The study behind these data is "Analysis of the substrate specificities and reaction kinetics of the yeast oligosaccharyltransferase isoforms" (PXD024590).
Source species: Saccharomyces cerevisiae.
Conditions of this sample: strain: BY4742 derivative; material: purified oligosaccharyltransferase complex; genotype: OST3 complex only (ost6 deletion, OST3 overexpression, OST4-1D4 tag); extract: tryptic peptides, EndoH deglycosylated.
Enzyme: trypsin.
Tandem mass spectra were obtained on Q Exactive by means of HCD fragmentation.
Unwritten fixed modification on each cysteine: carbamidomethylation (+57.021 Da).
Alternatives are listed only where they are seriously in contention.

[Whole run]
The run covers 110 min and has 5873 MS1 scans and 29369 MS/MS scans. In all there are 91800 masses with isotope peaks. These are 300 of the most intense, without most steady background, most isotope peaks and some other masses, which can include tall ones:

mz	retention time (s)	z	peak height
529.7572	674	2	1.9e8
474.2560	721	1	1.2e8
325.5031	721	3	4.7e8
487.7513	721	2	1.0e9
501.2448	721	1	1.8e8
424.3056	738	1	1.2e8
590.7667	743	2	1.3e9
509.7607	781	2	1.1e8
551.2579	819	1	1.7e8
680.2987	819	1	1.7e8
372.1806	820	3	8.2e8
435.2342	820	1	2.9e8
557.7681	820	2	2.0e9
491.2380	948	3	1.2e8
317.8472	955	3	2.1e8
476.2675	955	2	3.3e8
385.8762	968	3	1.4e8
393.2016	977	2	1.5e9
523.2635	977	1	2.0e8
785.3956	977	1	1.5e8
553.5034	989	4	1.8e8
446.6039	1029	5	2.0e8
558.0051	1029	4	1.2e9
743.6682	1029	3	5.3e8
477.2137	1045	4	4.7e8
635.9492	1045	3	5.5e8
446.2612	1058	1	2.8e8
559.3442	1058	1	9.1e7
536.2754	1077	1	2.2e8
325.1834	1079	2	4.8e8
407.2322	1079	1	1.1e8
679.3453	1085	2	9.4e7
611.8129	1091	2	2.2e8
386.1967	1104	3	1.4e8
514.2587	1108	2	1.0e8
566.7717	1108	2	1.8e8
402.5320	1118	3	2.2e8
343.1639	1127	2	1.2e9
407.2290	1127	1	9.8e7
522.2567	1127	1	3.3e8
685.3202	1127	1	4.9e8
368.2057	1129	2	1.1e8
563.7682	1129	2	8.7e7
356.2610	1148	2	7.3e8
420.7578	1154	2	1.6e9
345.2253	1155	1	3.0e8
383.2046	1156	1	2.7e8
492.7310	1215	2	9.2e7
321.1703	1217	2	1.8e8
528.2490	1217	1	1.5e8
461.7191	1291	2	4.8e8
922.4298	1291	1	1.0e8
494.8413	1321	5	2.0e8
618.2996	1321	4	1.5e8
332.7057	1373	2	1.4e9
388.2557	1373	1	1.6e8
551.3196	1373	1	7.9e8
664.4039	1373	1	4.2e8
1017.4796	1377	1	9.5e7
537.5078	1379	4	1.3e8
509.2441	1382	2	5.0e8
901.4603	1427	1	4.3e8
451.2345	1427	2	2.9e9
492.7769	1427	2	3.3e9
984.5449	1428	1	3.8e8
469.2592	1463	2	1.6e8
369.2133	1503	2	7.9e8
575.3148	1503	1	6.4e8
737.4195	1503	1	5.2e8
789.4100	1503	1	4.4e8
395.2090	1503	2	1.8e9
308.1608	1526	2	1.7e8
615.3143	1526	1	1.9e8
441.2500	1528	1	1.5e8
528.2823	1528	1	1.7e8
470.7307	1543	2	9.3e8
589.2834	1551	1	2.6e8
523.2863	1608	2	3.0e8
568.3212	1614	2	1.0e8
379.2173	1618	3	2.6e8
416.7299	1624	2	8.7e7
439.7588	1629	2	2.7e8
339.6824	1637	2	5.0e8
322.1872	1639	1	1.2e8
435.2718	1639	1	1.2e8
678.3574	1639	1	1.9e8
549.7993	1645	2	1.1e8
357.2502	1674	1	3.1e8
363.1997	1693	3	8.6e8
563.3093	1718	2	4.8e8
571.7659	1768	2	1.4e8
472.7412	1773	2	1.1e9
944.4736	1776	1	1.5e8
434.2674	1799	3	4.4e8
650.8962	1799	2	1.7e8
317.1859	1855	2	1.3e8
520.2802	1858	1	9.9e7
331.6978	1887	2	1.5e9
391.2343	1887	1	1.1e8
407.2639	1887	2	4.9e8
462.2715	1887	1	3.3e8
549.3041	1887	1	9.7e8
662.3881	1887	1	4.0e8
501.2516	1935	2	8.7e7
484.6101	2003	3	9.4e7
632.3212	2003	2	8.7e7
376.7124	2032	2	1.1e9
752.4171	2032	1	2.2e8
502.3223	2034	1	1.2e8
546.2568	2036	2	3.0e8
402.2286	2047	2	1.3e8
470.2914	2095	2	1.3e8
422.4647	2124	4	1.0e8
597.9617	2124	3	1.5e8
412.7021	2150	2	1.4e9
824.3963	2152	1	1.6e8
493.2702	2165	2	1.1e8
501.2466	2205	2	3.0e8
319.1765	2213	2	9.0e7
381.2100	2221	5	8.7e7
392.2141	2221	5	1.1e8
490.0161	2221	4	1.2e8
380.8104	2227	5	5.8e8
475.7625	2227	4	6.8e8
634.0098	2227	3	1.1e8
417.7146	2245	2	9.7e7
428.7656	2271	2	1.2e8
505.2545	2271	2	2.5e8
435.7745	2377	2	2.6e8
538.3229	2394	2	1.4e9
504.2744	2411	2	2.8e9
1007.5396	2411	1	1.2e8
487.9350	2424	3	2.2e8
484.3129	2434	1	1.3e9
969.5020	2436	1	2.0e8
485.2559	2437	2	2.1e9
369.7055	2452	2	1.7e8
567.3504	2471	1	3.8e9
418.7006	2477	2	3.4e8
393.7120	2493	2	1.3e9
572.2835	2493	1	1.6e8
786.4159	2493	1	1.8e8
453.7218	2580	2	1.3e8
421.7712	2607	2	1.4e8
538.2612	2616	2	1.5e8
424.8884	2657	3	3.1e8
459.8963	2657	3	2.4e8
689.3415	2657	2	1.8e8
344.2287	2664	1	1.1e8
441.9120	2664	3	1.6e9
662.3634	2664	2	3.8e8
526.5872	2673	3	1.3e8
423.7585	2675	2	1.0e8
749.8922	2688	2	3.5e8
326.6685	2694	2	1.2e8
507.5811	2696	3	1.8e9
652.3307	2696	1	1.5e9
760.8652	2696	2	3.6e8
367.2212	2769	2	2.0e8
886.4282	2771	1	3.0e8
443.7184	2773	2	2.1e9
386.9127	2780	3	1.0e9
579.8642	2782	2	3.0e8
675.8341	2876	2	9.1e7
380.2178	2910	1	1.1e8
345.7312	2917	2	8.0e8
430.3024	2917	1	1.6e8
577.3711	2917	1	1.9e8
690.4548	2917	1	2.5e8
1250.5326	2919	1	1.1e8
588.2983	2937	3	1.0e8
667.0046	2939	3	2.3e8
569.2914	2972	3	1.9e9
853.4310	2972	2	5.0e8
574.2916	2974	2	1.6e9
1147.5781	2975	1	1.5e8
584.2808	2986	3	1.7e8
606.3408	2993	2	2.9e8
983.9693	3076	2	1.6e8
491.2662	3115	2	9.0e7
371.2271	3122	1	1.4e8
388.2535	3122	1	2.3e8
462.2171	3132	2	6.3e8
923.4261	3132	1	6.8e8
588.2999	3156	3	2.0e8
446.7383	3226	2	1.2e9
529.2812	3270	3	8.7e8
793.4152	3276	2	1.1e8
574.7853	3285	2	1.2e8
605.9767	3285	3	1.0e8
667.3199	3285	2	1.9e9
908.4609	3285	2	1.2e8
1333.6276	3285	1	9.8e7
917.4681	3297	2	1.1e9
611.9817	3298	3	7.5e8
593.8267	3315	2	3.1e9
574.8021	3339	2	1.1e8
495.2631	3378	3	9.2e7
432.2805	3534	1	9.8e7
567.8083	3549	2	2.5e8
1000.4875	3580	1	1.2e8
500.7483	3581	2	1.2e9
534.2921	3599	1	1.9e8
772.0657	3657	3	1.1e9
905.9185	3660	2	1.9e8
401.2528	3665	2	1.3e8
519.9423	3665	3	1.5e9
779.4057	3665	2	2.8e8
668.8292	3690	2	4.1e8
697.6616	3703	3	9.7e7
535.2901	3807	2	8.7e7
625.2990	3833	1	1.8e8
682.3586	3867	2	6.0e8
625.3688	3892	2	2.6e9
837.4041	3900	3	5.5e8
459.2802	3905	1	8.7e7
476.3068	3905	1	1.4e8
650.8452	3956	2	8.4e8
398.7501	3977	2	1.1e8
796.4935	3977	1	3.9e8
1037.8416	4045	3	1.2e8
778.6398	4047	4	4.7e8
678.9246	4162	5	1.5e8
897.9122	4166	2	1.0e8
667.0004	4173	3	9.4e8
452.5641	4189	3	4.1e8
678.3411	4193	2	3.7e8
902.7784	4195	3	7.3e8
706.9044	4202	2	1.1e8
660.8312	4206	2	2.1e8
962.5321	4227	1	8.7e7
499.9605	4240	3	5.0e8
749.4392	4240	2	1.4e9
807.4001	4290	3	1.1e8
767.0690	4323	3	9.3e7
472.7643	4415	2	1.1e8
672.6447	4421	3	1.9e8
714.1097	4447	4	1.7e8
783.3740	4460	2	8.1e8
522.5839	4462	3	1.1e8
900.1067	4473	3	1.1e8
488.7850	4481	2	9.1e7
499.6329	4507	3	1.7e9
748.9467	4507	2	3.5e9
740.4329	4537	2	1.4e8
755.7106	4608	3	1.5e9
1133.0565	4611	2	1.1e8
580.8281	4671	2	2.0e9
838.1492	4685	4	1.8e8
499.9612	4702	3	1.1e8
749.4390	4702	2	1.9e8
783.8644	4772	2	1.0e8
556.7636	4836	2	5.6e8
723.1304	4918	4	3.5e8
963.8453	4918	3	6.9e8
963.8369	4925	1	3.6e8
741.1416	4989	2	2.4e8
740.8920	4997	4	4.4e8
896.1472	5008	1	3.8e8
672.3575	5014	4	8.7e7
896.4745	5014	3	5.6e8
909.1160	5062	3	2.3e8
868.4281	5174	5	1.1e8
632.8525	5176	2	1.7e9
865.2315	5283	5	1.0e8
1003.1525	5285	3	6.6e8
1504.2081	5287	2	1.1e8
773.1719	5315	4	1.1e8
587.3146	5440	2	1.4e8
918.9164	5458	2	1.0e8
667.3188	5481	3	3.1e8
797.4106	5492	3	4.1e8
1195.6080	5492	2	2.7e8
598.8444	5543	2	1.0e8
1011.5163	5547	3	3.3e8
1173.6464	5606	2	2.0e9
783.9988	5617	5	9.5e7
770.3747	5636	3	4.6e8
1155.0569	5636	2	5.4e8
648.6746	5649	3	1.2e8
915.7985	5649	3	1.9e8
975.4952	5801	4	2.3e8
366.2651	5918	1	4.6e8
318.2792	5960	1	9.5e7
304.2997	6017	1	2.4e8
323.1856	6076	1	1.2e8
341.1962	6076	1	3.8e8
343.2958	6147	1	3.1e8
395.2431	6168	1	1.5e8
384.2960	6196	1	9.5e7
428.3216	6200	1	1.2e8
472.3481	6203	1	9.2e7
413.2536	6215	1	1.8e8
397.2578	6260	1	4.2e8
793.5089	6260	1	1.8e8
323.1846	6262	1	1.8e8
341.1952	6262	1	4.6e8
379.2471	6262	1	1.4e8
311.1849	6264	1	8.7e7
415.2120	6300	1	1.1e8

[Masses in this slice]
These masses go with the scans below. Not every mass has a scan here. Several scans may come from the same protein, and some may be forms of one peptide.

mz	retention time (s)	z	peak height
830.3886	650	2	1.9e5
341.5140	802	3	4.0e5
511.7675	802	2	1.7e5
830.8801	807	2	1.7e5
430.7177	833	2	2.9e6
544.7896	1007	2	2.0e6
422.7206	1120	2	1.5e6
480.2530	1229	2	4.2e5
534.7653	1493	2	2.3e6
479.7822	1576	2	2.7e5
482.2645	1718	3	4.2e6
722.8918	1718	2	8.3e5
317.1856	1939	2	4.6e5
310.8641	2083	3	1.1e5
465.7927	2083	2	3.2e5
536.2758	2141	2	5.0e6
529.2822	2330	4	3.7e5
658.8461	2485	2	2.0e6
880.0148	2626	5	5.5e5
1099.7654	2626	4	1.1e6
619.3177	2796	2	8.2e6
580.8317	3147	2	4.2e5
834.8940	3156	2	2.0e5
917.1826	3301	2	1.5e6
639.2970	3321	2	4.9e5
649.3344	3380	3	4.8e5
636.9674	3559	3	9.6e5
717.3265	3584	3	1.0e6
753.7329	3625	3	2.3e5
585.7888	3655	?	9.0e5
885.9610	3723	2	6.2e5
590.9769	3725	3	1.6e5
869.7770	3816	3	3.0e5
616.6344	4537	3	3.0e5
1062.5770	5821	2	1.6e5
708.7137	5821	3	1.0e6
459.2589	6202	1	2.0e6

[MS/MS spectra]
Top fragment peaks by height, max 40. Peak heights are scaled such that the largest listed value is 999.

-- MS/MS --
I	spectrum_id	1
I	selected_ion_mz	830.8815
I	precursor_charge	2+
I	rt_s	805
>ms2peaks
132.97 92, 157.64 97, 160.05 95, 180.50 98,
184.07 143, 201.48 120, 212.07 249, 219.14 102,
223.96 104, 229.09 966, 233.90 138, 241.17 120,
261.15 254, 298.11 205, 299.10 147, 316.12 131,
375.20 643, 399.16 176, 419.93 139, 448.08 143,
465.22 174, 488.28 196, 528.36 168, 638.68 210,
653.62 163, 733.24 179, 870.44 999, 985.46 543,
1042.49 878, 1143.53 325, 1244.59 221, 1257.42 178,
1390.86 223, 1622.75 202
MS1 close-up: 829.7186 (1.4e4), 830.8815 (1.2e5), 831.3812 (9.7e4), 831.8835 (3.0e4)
Interpretation: NNSTTTGN(deam)GPNNINNK 0.98
From: Transcriptional regulator MIT1 (MIT1, P40002)
Explained peaks: 212.07 b_2-NH3 | 229.09 b_2 | 261.15 y_2 | 298.11 b_3-H2O | 299.10 b_3-NH3 | 316.12 b_3 | 375.20 y_3 | 399.16 b_4-H2O | 488.28 y_4 | 870.44 y_8 | 985.46 y_9 | 1042.49 y_10 | 1143.53 y_11 | 1244.59 y_12

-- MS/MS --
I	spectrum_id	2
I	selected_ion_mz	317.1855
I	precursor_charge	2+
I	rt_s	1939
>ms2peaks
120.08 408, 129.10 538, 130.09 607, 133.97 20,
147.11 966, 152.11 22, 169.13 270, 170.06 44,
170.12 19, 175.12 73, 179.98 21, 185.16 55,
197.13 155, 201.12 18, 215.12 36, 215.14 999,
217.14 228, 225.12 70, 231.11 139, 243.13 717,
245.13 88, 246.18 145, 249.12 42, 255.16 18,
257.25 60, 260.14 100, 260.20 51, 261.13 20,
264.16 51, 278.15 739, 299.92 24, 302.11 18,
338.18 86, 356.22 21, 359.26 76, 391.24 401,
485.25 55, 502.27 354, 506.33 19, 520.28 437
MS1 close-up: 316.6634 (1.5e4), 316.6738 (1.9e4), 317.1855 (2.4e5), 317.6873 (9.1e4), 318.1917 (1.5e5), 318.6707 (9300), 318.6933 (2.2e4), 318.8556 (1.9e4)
Interpretation: not identified

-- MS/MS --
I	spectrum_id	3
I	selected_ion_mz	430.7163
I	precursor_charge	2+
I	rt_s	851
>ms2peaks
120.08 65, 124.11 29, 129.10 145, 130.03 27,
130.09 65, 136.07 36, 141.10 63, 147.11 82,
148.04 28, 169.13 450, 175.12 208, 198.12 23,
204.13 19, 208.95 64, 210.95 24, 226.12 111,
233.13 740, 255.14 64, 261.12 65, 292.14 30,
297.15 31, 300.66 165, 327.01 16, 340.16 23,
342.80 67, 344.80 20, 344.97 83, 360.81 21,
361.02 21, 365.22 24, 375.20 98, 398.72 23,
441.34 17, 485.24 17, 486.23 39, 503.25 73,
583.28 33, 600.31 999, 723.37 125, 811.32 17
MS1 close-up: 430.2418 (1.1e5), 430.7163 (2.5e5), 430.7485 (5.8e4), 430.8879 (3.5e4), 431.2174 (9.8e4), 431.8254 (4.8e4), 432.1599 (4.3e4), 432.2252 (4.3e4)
Interpretation: M(ox)LPQAER 0.90
From: RNA-binding protein PIN4 (PIN4, P34217)
Explained peaks: 175.12 y_1 | 198.12 int. PQ-CO | 226.12 int. PQ | 233.13 a_2 | 261.12 b_2 | 292.14 y_5-NH3(2+) | 297.15 int. PQA | 300.66 y_5(2+) | 375.20 y_3 | 398.72 parent-CH4SO(2+) | 485.24 y_4-H2O | 486.23 y_4-NH3 | 503.25 y_4 | 583.28 y_5-NH3 | 600.31 y_5

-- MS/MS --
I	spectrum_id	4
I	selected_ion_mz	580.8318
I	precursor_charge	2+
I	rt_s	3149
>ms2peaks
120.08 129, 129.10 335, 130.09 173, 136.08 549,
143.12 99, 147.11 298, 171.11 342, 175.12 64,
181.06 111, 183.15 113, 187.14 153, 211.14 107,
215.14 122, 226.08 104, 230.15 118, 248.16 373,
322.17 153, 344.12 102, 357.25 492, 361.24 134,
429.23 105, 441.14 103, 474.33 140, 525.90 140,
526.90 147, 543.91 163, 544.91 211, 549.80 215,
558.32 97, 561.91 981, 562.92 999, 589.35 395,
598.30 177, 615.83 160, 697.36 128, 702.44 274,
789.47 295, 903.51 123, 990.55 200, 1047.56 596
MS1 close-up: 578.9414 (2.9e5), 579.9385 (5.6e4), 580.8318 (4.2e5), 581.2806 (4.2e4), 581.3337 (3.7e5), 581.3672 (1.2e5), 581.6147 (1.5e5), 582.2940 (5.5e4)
Interpretation: IGSNSIDLITK 0.99
From: Protein OS-9 homolog (YOS9, Q99220)
Explained peaks: 129.10 y_1-H2O | 130.09 y_1-NH3 | 143.12 a_2 | 147.11 y_1 | 171.11 b_2 | 230.15 a_3 | 248.16 y_2 | 361.24 y_3 | 429.23 int. SIDL | 474.33 y_4 | 589.35 y_5 | 702.44 y_6 | 789.47 y_7 | 903.51 y_8 | 990.55 y_9 | 1047.56 y_10

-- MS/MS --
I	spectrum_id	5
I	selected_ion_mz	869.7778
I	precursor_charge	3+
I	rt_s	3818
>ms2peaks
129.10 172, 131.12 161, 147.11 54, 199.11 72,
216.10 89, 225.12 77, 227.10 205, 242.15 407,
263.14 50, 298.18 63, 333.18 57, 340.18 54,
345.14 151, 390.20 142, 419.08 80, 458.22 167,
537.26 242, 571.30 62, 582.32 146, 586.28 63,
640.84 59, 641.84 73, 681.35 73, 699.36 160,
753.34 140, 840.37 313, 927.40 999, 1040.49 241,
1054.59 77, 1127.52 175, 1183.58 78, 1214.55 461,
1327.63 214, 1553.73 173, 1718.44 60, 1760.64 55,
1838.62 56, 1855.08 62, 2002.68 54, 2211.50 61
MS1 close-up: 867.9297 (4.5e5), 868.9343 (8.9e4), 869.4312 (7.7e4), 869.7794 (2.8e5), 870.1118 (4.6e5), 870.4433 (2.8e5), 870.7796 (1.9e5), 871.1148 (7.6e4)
Interpretation: IQSQEIIKNPEISSISSSEFGGEK 0.99
From: Signaling mucin MSB2 (MSB2, P32334)
Explained peaks: 129.10 y_1-H2O | 147.11 y_1 | 199.11 int. PE-CO | 216.10 int. QS | 225.12 b_2-NH3 | 227.10 int. PE | 242.15 b_2 | 333.18 y_3 | 340.18 int. PEI | 345.14 int. SQE | 390.20 y_4 | 458.22 int. SQEI | 537.26 y_5 | 586.28 b_5 | 640.84 b_11(2+) | 681.35 b_6-H2O | 699.36 b_6 | 753.34 y_7 | 840.37 y_8 | 927.40 y_9 | 1040.49 y_10 | 1054.59 b_9 | 1127.52 y_11 | 1183.58 y_22(2+) | 1214.55 y_12 | 1327.63 y_13 | 1553.73 y_15

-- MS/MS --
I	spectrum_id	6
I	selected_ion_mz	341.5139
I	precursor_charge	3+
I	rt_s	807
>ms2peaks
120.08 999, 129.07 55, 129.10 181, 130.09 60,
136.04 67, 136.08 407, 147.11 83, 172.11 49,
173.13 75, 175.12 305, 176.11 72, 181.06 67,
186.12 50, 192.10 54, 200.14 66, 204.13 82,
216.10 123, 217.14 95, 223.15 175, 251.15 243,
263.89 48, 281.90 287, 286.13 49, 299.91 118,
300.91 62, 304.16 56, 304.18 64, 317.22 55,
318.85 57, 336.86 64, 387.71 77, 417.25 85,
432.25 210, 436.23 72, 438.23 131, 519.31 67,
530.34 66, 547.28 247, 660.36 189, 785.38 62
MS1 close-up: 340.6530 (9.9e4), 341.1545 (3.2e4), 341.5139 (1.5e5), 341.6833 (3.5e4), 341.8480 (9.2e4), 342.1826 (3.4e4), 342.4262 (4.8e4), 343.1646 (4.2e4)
Interpretation: FTNLDKER 0.99
From: Phosphatidylinositol 4-phosphate 5-kinase MSS4 (MSS4, P38994)
Explained peaks: 120.08 F immonium | 175.12 y_1 | 216.10 int. TN | 304.16 y_2 | 387.71 y_6(2+) | 432.25 y_3 | 438.23 y_7(2+) | 547.28 y_4 | 660.36 y_5

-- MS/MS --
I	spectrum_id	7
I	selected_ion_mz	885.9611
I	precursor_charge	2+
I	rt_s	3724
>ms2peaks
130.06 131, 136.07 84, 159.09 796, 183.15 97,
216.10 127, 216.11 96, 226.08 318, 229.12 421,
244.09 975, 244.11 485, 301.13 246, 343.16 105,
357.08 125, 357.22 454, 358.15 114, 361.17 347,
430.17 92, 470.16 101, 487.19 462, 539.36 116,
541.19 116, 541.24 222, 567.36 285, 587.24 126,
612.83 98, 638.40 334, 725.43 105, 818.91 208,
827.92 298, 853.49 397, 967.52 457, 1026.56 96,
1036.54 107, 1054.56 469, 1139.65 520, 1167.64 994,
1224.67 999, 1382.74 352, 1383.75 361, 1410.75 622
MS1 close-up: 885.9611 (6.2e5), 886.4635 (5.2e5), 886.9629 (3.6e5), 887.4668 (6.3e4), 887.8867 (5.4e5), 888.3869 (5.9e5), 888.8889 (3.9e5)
Interpretation: ISRPIASQNSLGWNEV 0.99
From: Signaling mucin MSB2 (MSB2, P32334)
Explained peaks: 159.09 W immonium | 216.10 int. SQ | 216.11 int. GW-CO | 226.08 int. NE-H2O | 229.12 y_2-H2O | 244.09 int. NE | 244.11 int. GW | 301.13 int. WN | 343.16 y_3-H2O | 357.22 b_3 | 358.15 int. GWN | 361.17 y_3 | 430.17 int. WNE | 487.19 int. GWNE | 539.36 a_5 | 567.36 b_5 | 587.24 y_5-NH3 | 612.83 b_12(2+) | 638.40 b_6 | 725.43 b_7 | 818.91 b_15-NH3(2+) | 853.49 b_8 | 967.52 b_9 | 1026.56 a_10 | 1036.54 b_10-H2O | 1054.56 b_10 | 1139.65 a_11 | 1167.64 b_11 | 1224.67 b_12 | 1382.74 a_13 | 1383.75 a_13 13C | 1410.75 b_13

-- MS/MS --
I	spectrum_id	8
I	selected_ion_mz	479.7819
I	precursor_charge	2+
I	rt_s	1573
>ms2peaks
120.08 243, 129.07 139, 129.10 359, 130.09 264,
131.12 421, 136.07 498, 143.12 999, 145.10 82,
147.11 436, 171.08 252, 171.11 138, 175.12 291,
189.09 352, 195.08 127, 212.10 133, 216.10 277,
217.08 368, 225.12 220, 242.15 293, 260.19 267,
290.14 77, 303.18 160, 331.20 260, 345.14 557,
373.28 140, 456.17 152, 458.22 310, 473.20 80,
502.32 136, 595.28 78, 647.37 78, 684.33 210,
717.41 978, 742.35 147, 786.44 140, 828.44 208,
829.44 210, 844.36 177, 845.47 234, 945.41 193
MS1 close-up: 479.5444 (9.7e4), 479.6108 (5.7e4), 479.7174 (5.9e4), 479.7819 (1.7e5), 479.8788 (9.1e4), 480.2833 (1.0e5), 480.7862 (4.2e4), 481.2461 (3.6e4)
Interpretation: IQSQEIIK 0.99
From: Signaling mucin MSB2 (MSB2, P32334)
Explained peaks: 129.10 y_1-H2O | 130.09 y_1-NH3 | 147.11 y_1 | 225.12 b_2-NH3 | 242.15 b_2 | 260.19 y_2 | 345.14 int. SQE | 373.28 y_3 | 458.22 int. SQEI | 502.32 y_4 | 717.41 y_6 | 828.44 y_7-NH3 | 829.44 y_7-NH3 13C | 845.47 y_7

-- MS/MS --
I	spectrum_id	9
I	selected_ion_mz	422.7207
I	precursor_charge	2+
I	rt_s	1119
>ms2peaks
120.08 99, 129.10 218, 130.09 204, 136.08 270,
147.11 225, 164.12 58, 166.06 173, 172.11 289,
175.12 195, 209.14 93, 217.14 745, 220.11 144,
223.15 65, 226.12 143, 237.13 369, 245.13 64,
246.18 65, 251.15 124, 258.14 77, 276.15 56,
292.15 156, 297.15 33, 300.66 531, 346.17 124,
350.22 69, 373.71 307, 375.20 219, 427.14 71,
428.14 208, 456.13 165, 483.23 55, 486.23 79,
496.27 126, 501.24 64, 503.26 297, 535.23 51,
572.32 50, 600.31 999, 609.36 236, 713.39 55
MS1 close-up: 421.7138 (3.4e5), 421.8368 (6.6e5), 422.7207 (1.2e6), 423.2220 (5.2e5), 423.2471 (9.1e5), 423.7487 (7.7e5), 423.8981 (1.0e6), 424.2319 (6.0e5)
Compared with scan 3, this peptide measures about 15.99 Da lighter. The peaks in common include scan 3's y_1, y_3, y_4, y_5 and y_5(2+). Shifted by that mass: that scan's b_2 to 245.13.
Interpretation: MLPQAER 0.99
From: RNA-binding protein PIN4 (PIN4, P34217)
Explained peaks: 175.12 y_1 | 217.14 a_2 | 226.12 int. PQ | 245.13 b_2 | 292.15 y_5-NH3(2+) | 297.15 int. PQA | 300.66 y_5(2+) | 375.20 y_3 | 486.23 y_4-NH3 | 503.26 y_4 | 600.31 y_5 | 713.39 y_6

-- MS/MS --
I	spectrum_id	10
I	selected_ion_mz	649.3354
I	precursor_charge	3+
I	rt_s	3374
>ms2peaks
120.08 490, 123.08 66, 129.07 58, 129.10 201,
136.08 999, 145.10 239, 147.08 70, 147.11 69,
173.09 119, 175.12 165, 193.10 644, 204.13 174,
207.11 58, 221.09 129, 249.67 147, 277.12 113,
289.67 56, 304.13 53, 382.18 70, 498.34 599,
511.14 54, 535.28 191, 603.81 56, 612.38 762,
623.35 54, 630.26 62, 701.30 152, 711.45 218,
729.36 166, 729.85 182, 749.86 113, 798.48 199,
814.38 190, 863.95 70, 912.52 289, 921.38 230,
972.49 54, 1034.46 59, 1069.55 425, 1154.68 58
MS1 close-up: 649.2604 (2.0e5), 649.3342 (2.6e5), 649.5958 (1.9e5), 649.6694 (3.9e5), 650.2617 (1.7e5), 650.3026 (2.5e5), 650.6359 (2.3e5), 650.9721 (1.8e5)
Interpretation: GYSANHYQINSVNPLLR 0.99
From: RNA-binding protein PIN4 (PIN4, P34217)
Explained peaks: 136.08 Y immonium | 175.12 y_1 | 193.10 a_2 | 221.09 b_2 | 249.67 y_4(2+) | 498.34 y_4 | 612.38 y_5 | 630.26 b_6 | 711.45 y_6 | 798.48 y_7 | 912.52 y_8 | 921.38 b_8 | 1034.46 b_9

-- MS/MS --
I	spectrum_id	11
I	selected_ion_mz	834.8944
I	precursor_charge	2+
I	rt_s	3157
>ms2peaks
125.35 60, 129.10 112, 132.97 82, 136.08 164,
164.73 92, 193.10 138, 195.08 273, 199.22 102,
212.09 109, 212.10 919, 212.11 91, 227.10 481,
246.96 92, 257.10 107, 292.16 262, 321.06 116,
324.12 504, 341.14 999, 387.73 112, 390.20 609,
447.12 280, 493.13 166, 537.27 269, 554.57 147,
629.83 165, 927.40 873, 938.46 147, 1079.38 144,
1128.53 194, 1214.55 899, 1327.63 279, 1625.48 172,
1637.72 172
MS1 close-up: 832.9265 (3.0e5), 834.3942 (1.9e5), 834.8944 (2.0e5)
Interpretation: NPEISSISSSEFGGEK as its M+1 isotope 0.90
From: Signaling mucin MSB2 (MSB2, P32334)
Explained peaks: 129.10 y_1-H2O | 195.08 b_2-NH3 | 212.10 b_2 | 227.10 int. PE | 324.12 b_3-NH3 | 341.14 b_3 | 390.20 y_4 | 537.27 y_5 | 927.40 y_9 | 1214.55 y_12 | 1327.63 y_13

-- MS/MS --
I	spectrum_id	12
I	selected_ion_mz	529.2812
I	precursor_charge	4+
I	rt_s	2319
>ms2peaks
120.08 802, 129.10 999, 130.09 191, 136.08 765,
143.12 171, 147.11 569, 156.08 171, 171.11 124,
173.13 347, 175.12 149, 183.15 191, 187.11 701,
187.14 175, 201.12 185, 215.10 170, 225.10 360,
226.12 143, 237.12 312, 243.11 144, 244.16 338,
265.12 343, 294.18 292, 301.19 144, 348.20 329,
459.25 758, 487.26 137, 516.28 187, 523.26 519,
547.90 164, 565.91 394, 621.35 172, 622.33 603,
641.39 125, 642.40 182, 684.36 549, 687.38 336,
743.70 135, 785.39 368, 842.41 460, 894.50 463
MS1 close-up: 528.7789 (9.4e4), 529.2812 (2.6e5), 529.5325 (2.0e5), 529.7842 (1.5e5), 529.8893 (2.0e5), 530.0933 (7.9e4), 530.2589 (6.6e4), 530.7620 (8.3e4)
Interpretation: ISHSM(ox)TSLPLHPLPQPSQK 0.90
From: Phosphatidylinositol 4-phosphate 5-kinase MSS4 (MSS4, P38994)
Explained peaks: 129.10 y_1-H2O | 130.09 y_1-NH3 | 147.11 y_1 | 173.13 a_2 | 201.12 b_2 | 348.20 int. PLH | 459.25 y_4 | 516.28 y_9(2+) | 621.35 y_11(2+) | 684.36 y_6 | 894.50 y_8

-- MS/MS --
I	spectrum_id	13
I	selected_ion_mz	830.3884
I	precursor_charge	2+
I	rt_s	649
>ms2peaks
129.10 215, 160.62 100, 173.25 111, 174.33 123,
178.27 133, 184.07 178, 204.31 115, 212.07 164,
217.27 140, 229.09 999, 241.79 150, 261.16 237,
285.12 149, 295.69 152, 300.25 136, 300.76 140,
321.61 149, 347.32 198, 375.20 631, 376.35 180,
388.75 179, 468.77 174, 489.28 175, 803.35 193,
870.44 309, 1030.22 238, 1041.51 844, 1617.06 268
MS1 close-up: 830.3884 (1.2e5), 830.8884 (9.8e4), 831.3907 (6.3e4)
Relative to scan 1, this peptide measures about 0.99 Da lighter. Shared peaks include scan 1's b_2, y_2, y_3 and y_8. Shifted by that mass: scan 1's y_10 to 1041.51.
Interpretation: NNSTTTGNGPNNINNK 0.90
From: Transcriptional regulator MIT1 (MIT1, P40002)
Explained peaks: 129.10 y_1-H2O | 212.07 b_2-NH3 | 229.09 b_2 | 261.16 y_2 | 375.20 y_3 | 870.44 y_8 | 1041.51 y_10

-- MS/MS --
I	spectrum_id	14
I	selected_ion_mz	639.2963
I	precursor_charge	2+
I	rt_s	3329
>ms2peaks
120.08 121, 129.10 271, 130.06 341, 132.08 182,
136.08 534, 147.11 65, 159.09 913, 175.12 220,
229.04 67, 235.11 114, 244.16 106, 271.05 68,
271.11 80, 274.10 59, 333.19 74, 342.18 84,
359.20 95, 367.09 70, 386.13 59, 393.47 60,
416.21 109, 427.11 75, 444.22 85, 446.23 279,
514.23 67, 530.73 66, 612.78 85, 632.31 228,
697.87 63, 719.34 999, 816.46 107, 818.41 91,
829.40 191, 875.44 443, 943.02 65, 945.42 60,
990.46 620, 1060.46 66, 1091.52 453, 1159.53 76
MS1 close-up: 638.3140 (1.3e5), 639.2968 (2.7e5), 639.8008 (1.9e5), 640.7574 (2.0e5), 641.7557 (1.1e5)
Interpretation: WTDGVSWSPSR 0.90
From: Transcriptional regulator MIT1 (MIT1, P40002)
Explained peaks: 159.09 W immonium | 175.12 y_1 | 274.10 int. TDG | 342.18 y_3-NH3 | 359.20 y_3 | 446.23 y_4 | 632.31 y_5 | 719.34 y_6 | 818.41 y_7 | 875.44 y_8 | 990.46 y_9 | 1091.52 y_10

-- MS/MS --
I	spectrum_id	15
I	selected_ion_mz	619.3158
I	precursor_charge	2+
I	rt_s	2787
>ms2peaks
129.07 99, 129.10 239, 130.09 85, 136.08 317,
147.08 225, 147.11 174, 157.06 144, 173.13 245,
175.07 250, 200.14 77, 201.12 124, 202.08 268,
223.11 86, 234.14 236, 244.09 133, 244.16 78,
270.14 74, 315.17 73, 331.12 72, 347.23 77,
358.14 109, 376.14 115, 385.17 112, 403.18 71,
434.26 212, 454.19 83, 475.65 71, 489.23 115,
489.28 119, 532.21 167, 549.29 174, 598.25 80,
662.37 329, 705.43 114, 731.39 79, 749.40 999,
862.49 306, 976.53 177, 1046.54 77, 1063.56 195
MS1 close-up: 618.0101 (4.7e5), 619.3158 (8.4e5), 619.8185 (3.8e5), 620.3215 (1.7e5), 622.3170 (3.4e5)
Interpretation: SSSNLSLDSLSK 0.99
From: RNA-binding protein PIN4 (PIN4, P34217)
Explained peaks: 129.10 y_1-H2O | 130.09 y_1-NH3 | 147.08 a_2 | 147.11 y_1 | 157.06 b_2-H2O | 173.13 int. LS-CO | 175.07 b_2 | 201.12 int. LS | 202.08 int. SN | 234.14 y_2 | 244.09 b_3-H2O | 315.17 int. SNL | 347.23 y_3 | 358.14 b_4-H2O | 376.14 b_4 | 403.18 int. SLDS | 434.26 y_4 | 489.23 b_5 | 549.29 y_5 | 662.37 y_6 | 731.39 y_7-H2O | 749.40 y_7 | 862.49 y_8 | 976.53 y_9 | 1046.54 y_10-NH3 | 1063.56 y_10

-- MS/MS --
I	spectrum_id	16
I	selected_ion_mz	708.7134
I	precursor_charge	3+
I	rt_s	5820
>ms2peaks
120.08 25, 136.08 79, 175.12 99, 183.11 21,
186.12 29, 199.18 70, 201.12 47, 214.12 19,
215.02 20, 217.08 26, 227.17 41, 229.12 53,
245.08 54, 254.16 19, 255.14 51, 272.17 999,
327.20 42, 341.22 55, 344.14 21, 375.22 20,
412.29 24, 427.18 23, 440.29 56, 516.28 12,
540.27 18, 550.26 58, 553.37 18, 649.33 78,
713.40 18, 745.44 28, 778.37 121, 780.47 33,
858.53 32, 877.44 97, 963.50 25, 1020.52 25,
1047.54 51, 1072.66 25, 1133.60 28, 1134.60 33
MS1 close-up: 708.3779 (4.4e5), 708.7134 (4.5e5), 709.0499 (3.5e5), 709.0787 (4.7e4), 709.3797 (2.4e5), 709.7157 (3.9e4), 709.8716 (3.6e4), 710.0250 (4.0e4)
Interpretation: IINVLCSYLGLVEVYDPR as its M+1 isotope 0.99
From: RNA-binding protein PIN4 (PIN4, P34217)
Explained peaks: 136.08 Y immonium | 175.12 y_1 | 186.12 int. NV-CO | 199.18 a_2 | 201.12 int. VE-CO | 214.12 int. NV | 227.17 b_2 | 229.12 int. VE | 254.16 y_2-H2O | 255.14 y_2-NH3 | 272.17 y_2 | 327.20 int. INV | 341.22 b_3 | 412.29 a_4 | 440.29 b_4 | 550.26 y_4 | 553.37 b_5 | 649.33 y_5 | 713.40 b_6 | 778.37 y_6 | 877.44 y_7 | 963.50 b_8 | 1047.54 y_9 | 1133.60 b_10 | 1134.60 b_10 13C

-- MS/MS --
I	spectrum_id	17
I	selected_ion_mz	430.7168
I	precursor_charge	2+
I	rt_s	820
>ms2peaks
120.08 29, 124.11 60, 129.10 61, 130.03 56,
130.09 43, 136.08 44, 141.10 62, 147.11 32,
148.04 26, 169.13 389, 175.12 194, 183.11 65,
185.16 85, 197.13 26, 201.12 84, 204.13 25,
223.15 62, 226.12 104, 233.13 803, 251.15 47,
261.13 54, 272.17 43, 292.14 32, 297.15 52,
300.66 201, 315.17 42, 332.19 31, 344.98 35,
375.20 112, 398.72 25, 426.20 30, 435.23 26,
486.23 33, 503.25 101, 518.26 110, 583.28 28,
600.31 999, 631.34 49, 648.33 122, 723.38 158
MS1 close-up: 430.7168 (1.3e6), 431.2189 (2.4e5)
The same precursor as scan 3. Shared peaks include scan 3's b_2, y_1, y_3, y_4, y_5 and y_5(2+).
Interpretation: M(ox)LPQAER 0.98
From: RNA-binding protein PIN4 (PIN4, P34217)
Explained peaks: 175.12 y_1 | 197.13 b_2-CH4SO | 226.12 int. PQ | 233.13 a_2 | 261.13 b_2 | 292.14 y_5-NH3(2+) | 297.15 int. PQA | 300.66 y_5(2+) | 375.20 y_3 | 398.72 parent-CH4SO(2+) | 426.20 int. PQAE | 503.25 y_4 | 583.28 y_5-NH3 | 600.31 y_5

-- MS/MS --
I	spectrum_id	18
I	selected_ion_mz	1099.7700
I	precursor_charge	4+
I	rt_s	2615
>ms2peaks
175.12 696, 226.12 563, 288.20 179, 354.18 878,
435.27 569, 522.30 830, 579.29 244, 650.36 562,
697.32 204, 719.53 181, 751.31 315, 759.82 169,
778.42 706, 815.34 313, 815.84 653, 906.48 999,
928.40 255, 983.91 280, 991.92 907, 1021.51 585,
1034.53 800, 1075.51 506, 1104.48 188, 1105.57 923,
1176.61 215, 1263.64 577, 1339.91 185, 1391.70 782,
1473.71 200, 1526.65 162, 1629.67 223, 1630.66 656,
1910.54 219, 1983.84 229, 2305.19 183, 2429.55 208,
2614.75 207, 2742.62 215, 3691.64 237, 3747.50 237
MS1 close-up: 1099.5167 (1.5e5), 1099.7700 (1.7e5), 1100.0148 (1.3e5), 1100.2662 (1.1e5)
Interpretation: M(ox)NIHHSSQYNSADQPQQPQPQTQQNVQSAAQQQQSFLR as its M+2 isotope 0.85
From: RNA-binding protein PIN4 (PIN4, P34217)
Explained peaks: 175.12 y_1 | 226.12 int. QP | 288.20 y_2 | 354.18 int. QPQ | 435.27 y_3 | 522.30 y_4 | 579.29 int. PQQPQ | 650.36 y_5 | 697.32 int. PQTQQN | 751.31 b_13(2+) | 778.42 y_6 | 815.34 b_14(2+) | 815.84 b_14(2+) 13C | 906.48 y_7 | 991.92 b_17(2+) | 1034.53 y_8 | 1104.48 b_19(2+) | 1105.57 y_9 | 1176.61 y_10 | 1263.64 y_11 | 1391.70 y_12 | 1629.67 b_14

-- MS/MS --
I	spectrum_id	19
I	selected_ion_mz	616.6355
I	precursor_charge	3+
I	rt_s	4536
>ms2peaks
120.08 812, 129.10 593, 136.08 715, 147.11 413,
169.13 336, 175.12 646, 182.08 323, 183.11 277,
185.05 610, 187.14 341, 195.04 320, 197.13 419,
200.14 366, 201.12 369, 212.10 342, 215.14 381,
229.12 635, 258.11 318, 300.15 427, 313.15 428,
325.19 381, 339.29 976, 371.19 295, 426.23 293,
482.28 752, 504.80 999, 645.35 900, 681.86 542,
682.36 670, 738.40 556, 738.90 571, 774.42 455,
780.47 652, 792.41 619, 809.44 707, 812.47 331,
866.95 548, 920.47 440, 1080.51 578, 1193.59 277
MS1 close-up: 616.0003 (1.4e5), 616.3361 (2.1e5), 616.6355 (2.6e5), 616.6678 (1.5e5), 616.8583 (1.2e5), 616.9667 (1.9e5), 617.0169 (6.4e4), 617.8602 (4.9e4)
Interpretation: DNPNTLICQFYGLHR 0.99
From: Phosphatidylinositol 4-phosphate 5-kinase MSS4 (MSS4, P38994)
Explained peaks: 120.08 F immonium | 136.08 Y immonium | 175.12 y_1 | 313.15 int. PNT | 426.23 int. PNTL | 482.28 y_4 | 645.35 y_5 | 792.41 y_6 | 920.47 y_7 | 1080.51 y_8 | 1193.59 y_9

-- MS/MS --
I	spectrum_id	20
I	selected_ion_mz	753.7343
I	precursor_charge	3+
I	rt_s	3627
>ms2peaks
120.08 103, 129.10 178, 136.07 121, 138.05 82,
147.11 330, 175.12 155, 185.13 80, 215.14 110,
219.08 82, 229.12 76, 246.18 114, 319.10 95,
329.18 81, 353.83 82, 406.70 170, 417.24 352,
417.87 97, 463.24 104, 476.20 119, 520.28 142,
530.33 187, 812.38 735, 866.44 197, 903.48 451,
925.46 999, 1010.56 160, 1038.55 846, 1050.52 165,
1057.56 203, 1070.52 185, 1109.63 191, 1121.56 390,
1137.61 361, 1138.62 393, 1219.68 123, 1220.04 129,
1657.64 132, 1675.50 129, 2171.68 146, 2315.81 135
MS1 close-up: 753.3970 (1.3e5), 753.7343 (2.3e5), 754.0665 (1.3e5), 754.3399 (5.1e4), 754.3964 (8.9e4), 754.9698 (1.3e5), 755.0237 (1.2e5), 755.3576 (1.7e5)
Interpretation: DVRPSQELIVAM(ox)GNTTLGNVK as its M+1 isotope 0.99
From: Transcriptional regulator MIT1 (MIT1, P40002)
Explained peaks: 129.10 y_1-H2O | 147.11 y_1 | 215.14 int. TL | 219.08 int. AM(ox) | 246.18 y_2 | 319.10 int. M(ox)GN | 406.70 b_7(2+) | 417.24 y_4 | 463.24 b_8(2+) | 530.33 y_5 | 812.38 b_7 | 903.48 y_9 | 925.46 b_8 | 1010.56 a_9 | 1038.55 b_9 | 1050.52 y_10 | 1057.56 y_11-CH4SO | 1109.63 a_10 | 1121.56 y_11 | 1137.61 b_10 | 1138.62 b_10 13C

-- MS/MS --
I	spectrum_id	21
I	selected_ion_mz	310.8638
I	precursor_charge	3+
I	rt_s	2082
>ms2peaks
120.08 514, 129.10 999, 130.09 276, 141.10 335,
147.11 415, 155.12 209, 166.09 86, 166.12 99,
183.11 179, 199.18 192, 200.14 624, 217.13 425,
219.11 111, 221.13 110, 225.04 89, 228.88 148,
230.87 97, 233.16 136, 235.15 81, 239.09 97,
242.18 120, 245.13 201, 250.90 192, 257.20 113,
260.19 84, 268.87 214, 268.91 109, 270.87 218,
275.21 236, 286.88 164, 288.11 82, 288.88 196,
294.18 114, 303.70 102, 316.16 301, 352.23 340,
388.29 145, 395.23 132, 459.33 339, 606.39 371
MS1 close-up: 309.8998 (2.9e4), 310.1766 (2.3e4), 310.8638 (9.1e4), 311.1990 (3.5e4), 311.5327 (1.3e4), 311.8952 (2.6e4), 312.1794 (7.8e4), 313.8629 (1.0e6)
Interpretation: NIPFAIKK 0.99
From: RNA-binding protein PIN4 (PIN4, P34217)
Explained peaks: 120.08 F immonium | 129.10 y_1-H2O | 130.09 y_1-NH3 | 147.11 y_1 | 200.14 a_2 | 235.15 y_6(3+) | 257.20 y_2-H2O | 275.21 y_2 | 303.70 y_5(2+) | 316.16 int. PFA | 352.23 y_6(2+) | 388.29 y_3 | 459.33 y_4 | 606.39 y_5

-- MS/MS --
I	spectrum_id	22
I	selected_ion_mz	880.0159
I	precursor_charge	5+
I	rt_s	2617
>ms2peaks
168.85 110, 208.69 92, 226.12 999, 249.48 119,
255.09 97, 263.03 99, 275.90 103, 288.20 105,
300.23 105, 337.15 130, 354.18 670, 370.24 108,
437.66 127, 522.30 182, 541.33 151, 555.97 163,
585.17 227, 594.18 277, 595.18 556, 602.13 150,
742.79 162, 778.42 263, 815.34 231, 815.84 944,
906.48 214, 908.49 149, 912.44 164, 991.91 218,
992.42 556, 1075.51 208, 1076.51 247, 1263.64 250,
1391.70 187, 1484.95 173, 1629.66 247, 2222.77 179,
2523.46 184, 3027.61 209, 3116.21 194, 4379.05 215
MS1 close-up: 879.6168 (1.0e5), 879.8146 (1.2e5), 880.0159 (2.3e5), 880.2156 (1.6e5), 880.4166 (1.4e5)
Interpretation: M(ox)NIHHSSQYNSADQPQQPQPQTQQNVQSAAQQQQSFLR as its M+2 isotope 0.55
From: RNA-binding protein PIN4 (PIN4, P34217), if the peptide is right
Explained peaks: 288.20 y_2 | 354.18 int. QPQ | 522.30 y_4 | 742.79 b_13-NH3(2+) | 778.42 y_6 | 815.34 b_14(2+) | 815.84 b_14(2+) 13C | 906.48 y_7 | 991.91 b_17(2+) | 992.42 b_17(2+) 13C | 1263.64 y_11 | 1391.70 y_12 | 1629.66 b_14

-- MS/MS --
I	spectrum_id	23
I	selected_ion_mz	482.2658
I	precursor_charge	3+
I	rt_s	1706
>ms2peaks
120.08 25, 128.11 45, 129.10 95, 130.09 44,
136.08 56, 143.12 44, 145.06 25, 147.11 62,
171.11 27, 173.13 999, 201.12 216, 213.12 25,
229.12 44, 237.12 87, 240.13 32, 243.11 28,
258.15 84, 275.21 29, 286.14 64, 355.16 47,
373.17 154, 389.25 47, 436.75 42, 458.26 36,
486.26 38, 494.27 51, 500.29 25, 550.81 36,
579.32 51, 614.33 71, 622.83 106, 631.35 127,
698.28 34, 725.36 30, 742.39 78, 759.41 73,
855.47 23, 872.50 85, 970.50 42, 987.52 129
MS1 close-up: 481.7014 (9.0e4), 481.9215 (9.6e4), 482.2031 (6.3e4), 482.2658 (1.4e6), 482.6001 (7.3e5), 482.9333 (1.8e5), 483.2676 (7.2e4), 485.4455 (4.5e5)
Interpretation: SLSGLDLQNQNKK 0.99
From: RNA-binding protein PIN4 (PIN4, P34217)
Explained peaks: 129.10 y_1-H2O | 130.09 y_1-NH3 | 143.12 int. GL-CO | 145.06 int. SG | 147.11 y_1 | 171.11 int. GL | 173.13 a_2 | 201.12 b_2 | 229.12 int. LD | 240.13 int. LSG-H2O | 243.11 int. QN | 258.15 int. LSG | 275.21 y_2 | 286.14 int. GLD | 373.17 int. SGLD | 389.25 y_3 | 436.75 y_7(2+) | 458.26 b_5 | 494.27 y_8(2+) | 500.29 y_4-NH3 | 550.81 y_9(2+) | 579.32 y_10(2+) | 614.33 y_5-NH3 | 622.83 y_11(2+) | 631.35 y_5 | 742.39 y_6-NH3 | 759.41 y_6 | 855.47 y_7-NH3 | 872.50 y_7 | 970.50 y_8-NH3 | 987.52 y_8

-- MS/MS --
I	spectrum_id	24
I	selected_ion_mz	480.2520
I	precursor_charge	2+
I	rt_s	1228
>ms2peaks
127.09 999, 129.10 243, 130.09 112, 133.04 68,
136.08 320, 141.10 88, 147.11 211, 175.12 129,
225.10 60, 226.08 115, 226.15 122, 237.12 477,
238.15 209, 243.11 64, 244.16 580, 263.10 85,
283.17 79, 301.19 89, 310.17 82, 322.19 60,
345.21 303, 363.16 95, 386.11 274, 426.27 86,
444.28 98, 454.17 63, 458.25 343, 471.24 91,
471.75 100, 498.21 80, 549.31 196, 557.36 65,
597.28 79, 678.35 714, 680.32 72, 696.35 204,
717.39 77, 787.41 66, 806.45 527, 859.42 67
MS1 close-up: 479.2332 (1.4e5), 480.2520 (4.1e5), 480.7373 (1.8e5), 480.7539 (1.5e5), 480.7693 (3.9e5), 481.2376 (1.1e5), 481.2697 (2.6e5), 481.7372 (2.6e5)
Interpretation: QNCLVTPK 0.99
From: Transcriptional regulator MIT1 (MIT1, P40002)
Explained peaks: 129.10 y_1-H2O | 130.09 y_1-NH3 | 133.04 C(cam) immonium | 147.11 y_1 | 225.10 b_2-H2O | 226.08 b_2-NH3 | 226.15 y_2-H2O | 243.11 b_2 | 244.16 y_2 | 345.21 y_3 | 386.11 b_3-NH3 | 426.27 y_4-H2O | 444.28 y_4 | 471.24 parent-H2O(2+) | 471.75 parent-H2O(2+) 13C | 498.21 b_4-H2O | 557.36 y_5 | 597.28 b_5-H2O | 717.39 y_6

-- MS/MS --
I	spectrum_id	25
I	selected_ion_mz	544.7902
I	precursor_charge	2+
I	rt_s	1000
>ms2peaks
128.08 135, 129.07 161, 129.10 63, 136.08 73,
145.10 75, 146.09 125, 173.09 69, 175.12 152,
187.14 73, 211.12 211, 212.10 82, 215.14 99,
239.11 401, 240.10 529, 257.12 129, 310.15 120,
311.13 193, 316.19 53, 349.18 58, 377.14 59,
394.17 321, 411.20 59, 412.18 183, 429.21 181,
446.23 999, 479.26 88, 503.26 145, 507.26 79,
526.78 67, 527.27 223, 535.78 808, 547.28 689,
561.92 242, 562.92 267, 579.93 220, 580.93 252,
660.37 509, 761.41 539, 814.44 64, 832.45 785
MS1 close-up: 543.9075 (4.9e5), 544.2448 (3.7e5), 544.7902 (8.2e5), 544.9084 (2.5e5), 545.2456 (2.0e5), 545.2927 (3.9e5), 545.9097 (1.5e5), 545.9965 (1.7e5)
Interpretation: QQATLTPSSR 0.99
From: RNA-binding protein PIN4 (PIN4, P34217)
Explained peaks: 145.10 int. AT-CO | 173.09 int. AT | 175.12 y_1 | 187.14 int. TL-CO | 215.14 int. TL | 239.11 b_2-H2O | 240.10 b_2-NH3 | 257.12 b_2 | 310.15 b_3-H2O | 311.13 b_3-NH3 | 316.19 int. TLT | 349.18 y_3 | 411.20 b_4-H2O | 412.18 b_4-NH3 | 429.21 b_4 | 446.23 y_4 | 535.78 parent-H2O(2+) | 547.28 y_5 | 660.37 y_6 | 761.41 y_7 | 814.44 y_8-H2O | 832.45 y_8

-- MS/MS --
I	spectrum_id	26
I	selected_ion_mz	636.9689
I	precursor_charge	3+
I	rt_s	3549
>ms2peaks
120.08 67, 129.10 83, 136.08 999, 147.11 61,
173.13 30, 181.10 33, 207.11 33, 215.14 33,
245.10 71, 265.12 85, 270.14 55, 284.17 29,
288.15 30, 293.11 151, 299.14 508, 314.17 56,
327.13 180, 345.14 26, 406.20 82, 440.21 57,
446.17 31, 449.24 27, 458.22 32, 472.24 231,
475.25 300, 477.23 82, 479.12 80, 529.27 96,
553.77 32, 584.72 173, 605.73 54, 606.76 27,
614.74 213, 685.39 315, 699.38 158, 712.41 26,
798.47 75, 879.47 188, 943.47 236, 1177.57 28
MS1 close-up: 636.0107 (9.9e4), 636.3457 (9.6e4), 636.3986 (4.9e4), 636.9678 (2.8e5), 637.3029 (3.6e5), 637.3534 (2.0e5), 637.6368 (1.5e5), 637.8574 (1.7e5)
Interpretation: YYYELAYPM(ox)GISASHK 0.99
From: RNA-binding protein PIN4 (PIN4, P34217)
Explained peaks: 129.10 y_1-H2O | 136.08 Y immonium | 147.11 y_1 | 245.10 int. PM(ox) | 265.12 int. YE-CO | 284.17 y_2 | 293.11 int. YE | 299.14 a_2 | 314.17 int. ELA | 327.13 b_2 | 406.20 int. YEL | 472.24 y_9(2+) | 477.23 int. YELA | 529.27 y_5 | 553.77 y_10(2+) | 699.38 y_7 | 879.47 y_9-CH4SO | 943.47 y_9 | 1177.57 y_11

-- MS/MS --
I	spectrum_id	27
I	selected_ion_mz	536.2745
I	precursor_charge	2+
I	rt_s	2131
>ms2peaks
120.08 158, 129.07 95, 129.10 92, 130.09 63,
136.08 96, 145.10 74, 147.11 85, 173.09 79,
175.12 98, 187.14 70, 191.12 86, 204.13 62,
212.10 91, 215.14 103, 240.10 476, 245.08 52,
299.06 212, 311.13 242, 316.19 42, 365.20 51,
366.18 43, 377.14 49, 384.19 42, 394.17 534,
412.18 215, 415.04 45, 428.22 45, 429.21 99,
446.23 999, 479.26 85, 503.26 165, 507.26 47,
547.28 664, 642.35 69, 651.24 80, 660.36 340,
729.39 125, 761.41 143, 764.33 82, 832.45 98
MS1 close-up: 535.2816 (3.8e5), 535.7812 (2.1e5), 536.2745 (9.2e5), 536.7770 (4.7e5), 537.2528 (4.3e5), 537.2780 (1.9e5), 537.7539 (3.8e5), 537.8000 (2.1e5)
Compared with scan 25, this peptide measures about 17.03 Da lighter. Recurring here: scan 25's y_1, y_4, y_5, y_6, y_7 and y_8. Shifted by that mass: scan 25's b_2 to 240.10, b_4 to 412.18.
Interpretation: (pyro)-QQATLTPSSR 0.99
From: RNA-binding protein PIN4 (PIN4, P34217)
Explained peaks: 145.10 int. AT-CO | 173.09 int. AT | 175.12 y_1 | 187.14 int. TL-CO | 212.10 a_2 | 215.14 int. TL | 240.10 b_2 | 311.13 b_3 | 316.19 int. TLT | 384.19 a_4 | 394.17 b_4-H2O | 412.18 b_4 | 428.22 y_4-H2O | 429.21 y_4-NH3 | 446.23 y_4 | 507.26 b_5-H2O | 547.28 y_5 | 642.35 y_6-H2O | 660.36 y_6 | 761.41 y_7 | 832.45 y_8

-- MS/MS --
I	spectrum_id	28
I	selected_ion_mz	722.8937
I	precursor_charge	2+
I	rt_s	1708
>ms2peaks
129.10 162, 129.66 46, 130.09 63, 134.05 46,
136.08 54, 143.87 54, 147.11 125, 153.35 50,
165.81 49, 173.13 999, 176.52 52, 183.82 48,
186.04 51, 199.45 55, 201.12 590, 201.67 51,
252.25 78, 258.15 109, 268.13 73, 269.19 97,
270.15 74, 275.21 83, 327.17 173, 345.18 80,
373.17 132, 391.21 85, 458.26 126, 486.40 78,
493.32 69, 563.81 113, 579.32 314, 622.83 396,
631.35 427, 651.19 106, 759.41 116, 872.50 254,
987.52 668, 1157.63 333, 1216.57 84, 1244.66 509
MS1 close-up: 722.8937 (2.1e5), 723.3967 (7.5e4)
The same neutral mass as scan 23, in a different charge state and at about the same time. Shared peaks include scan 23's y_1, y_2, y_5, y_6, y_7, y_8, y_10(2+) and y_11(2+).
Interpretation: SLSGLDLQNQNKK 0.99
From: RNA-binding protein PIN4 (PIN4, P34217)
Explained peaks: 129.10 y_1-H2O | 130.09 y_1-NH3 | 147.11 y_1 | 173.13 a_2 | 201.12 b_2 | 258.15 int. LSG | 270.15 b_3-H2O | 275.21 y_2 | 327.17 b_4-H2O | 345.18 b_4 | 373.17 int. SGLD | 458.26 b_5 | 579.32 y_10(2+) | 622.83 y_11(2+) | 631.35 y_5 | 759.41 y_6 | 872.50 y_7 | 987.52 y_8 | 1157.63 y_10 | 1244.66 y_11

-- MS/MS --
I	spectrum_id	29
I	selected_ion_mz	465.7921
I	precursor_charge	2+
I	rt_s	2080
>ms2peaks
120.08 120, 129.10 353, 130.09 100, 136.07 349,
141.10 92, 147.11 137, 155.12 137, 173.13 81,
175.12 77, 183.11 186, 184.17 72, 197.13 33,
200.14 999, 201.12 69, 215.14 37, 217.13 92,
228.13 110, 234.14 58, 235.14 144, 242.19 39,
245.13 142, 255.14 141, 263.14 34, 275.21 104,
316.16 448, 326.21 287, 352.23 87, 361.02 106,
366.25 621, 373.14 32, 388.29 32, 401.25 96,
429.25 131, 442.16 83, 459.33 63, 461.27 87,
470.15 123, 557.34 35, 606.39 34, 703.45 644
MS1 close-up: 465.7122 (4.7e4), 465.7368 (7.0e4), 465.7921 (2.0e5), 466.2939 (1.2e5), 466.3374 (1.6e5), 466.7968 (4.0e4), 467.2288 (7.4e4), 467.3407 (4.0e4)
The same neutral mass as scan 21, at another charge and at about the same time. Recurring here: that scan's y_1, y_2, y_3, y_4, y_5 and y_6(2+).
Interpretation: NIPFAIKK 0.99
From: RNA-binding protein PIN4 (PIN4, P34217)
Explained peaks: 120.08 F immonium | 129.10 y_1-H2O | 130.09 y_1-NH3 | 147.11 y_1 | 200.14 a_2 | 228.13 b_2 | 275.21 y_2 | 316.16 int. PFA | 352.23 y_6(2+) | 388.29 y_3 | 429.25 int. IPFA | 459.33 y_4 | 557.34 int. PFAIK | 606.39 y_5 | 703.45 y_6

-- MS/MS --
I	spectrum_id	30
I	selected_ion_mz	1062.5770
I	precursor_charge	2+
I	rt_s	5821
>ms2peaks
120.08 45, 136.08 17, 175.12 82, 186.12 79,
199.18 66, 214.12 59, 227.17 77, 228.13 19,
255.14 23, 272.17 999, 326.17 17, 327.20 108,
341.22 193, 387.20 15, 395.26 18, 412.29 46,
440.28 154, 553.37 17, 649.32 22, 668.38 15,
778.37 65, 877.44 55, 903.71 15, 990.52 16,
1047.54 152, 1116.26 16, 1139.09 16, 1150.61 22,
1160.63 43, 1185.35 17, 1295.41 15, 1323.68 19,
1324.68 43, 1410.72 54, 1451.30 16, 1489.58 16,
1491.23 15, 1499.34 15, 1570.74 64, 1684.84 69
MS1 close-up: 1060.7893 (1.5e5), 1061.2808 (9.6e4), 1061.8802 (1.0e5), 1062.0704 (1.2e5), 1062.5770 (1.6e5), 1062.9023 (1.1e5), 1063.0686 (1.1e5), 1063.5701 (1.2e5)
Interpretation: IINVLCSYLGLVEVYDPR as its M+1 isotope 0.90
From: RNA-binding protein PIN4 (PIN4, P34217)
Explained peaks: 136.08 Y immonium | 175.12 y_1 | 186.12 int. NV-CO | 199.18 a_2 | 214.12 int. NV | 227.17 b_2 | 228.13 int. IN | 255.14 y_2-NH3 | 272.17 y_2 | 327.20 int. INV | 341.22 b_3 | 387.20 y_3 | 412.29 a_4 | 440.28 b_4 | 553.37 b_5 | 649.32 y_5 | 778.37 y_6 | 877.44 y_7 | 990.52 y_8 | 1047.54 y_9 | 1160.63 y_10 | 1323.68 y_11 | 1324.68 y_11 13C | 1410.72 y_12 | 1570.74 y_13

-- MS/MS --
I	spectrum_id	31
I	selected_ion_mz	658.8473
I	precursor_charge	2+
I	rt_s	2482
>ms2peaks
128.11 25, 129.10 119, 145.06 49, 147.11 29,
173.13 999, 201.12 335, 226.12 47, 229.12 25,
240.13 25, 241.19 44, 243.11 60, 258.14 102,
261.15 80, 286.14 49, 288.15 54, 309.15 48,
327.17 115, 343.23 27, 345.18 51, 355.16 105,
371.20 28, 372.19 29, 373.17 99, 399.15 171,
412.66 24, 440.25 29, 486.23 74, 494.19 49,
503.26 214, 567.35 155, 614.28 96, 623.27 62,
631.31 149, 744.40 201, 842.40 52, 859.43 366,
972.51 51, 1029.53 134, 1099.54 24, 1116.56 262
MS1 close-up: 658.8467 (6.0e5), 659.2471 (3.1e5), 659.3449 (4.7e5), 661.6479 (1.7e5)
Compared with scan 28, the neutral mass is about 128.09 Da lighter. Shared peaks include that scan's b_2, b_4 and y_1. Shifted by that mass: scan 28's y_5 to 503.26 (y_4 here), y_6 to 631.31 (y_5 here), y_7 to 744.40 (y_6 here), y_8 to 859.43 (y_7 here), y_10 to 1029.53 (y_9 here).
Interpretation: SLSGLDLQNQNK 0.99
From: RNA-binding protein PIN4 (PIN4, P34217)
Explained peaks: 129.10 y_1-H2O | 145.06 int. SG | 147.11 y_1 | 173.13 a_2 | 201.12 b_2 | 229.12 int. LD | 240.13 int. LSG-H2O | 243.11 int. QN | 258.14 int. LSG | 261.15 y_2 | 286.14 int. GLD | 288.15 b_3 | 327.17 b_4-H2O | 345.18 b_4 | 371.20 y_3-H2O | 372.19 y_3-NH3 | 373.17 int. SGLD | 440.25 b_5-H2O | 486.23 y_4-NH3 | 503.26 y_4 | 614.28 y_5-NH3 | 631.31 y_5 | 744.40 y_6 | 842.40 y_7-NH3 | 859.43 y_7 | 972.51 y_8 | 1029.53 y_9 | 1099.54 y_10-NH3 | 1116.56 y_10

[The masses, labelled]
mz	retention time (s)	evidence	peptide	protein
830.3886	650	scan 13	NNSTTTGNGPNNINNK	MIT1
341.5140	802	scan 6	FTNLDKER	MSS4
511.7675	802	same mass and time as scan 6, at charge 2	FTNLDKER	MSS4
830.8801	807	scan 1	NNSTTTGN(deam)GPNNINNK	MIT1
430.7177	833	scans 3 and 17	M(ox)LPQAER	PIN4
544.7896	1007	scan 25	QQATLTPSSR	PIN4
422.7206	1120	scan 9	MLPQAER	PIN4
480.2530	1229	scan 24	QNCLVTPK	MIT1
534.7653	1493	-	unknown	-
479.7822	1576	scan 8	IQSQEIIK	MSB2
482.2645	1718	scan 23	SLSGLDLQNQNKK	PIN4
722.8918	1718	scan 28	SLSGLDLQNQNKK	PIN4
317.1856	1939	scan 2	unknown	-
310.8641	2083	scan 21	NIPFAIKK	PIN4
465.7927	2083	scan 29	NIPFAIKK	PIN4
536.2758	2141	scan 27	(pyro)-QQATLTPSSR	PIN4
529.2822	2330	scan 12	ISHSM(ox)TSLPLHPLPQPSQK	MSS4
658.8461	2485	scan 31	SLSGLDLQNQNK	PIN4
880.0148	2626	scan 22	M(ox)NIHHSSQYNSADQPQQPQPQTQQNVQSAAQQQQSFLR as its M+2 isotope (uncertain)	PIN4, if the peptide is right
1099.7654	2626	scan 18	M(ox)NIHHSSQYNSADQPQQPQPQTQQNVQSAAQQQQSFLR as its M+2 isotope	PIN4
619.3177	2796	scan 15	SSSNLSLDSLSK	PIN4
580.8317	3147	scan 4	IGSNSIDLITK	YOS9
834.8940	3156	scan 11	NPEISSISSSEFGGEK as its M+1 isotope	MSB2
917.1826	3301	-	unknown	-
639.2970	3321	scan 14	WTDGVSWSPSR	MIT1
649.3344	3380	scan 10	GYSANHYQINSVNPLLR	PIN4
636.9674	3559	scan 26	YYYELAYPM(ox)GISASHK	PIN4
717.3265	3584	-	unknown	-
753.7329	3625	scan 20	DVRPSQELIVAM(ox)GNTTLGNVK as its M+1 isotope	MIT1
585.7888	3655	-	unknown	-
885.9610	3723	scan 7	ISRPIASQNSLGWNEV	MSB2
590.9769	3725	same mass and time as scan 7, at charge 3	ISRPIASQNSLGWNEV	MSB2
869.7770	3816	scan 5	IQSQEIIKNPEISSISSSEFGGEK	MSB2
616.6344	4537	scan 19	DNPNTLICQFYGLHR	MSS4
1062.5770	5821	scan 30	IINVLCSYLGLVEVYDPR as its M+1 isotope	PIN4
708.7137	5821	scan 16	IINVLCSYLGLVEVYDPR as its M+1 isotope	PIN4
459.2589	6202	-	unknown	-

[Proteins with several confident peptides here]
- Scans 1, 13, 14, 20 and 24: 4 peptides of Transcriptional regulator MIT1 (MIT1, P40002). These scans cover residues 63-73, 199-206 and 213-249 of its 666 residues.
- Scans 3, 9, 10, 15, 16, 17, 18, 21, 23, 25, 26, 27, 28, 29, 30 and 31: 10 peptides of RNA-binding protein PIN4 (PIN4, P34217). These scans cover residues 91-98, 163-169, 189-200, 321-336, 338-355, 469-516, 520-536 and 653-665 of its 668 residues. Scan 22 may belong here too.
- Scans 5, 7, 8 and 11: 4 peptides of Signaling mucin MSB2 (MSB2, P32334). These scans cover residues 1216-1239 and 1291-1306 of its 1306 residues.
- Scans 6, 12 and 19: 3 peptides of Phosphatidylinositol 4-phosphate 5-kinase MSS4 (MSS4, P38994). These scans cover residues 266-284, 519-533 and 578-585 of its 779 residues.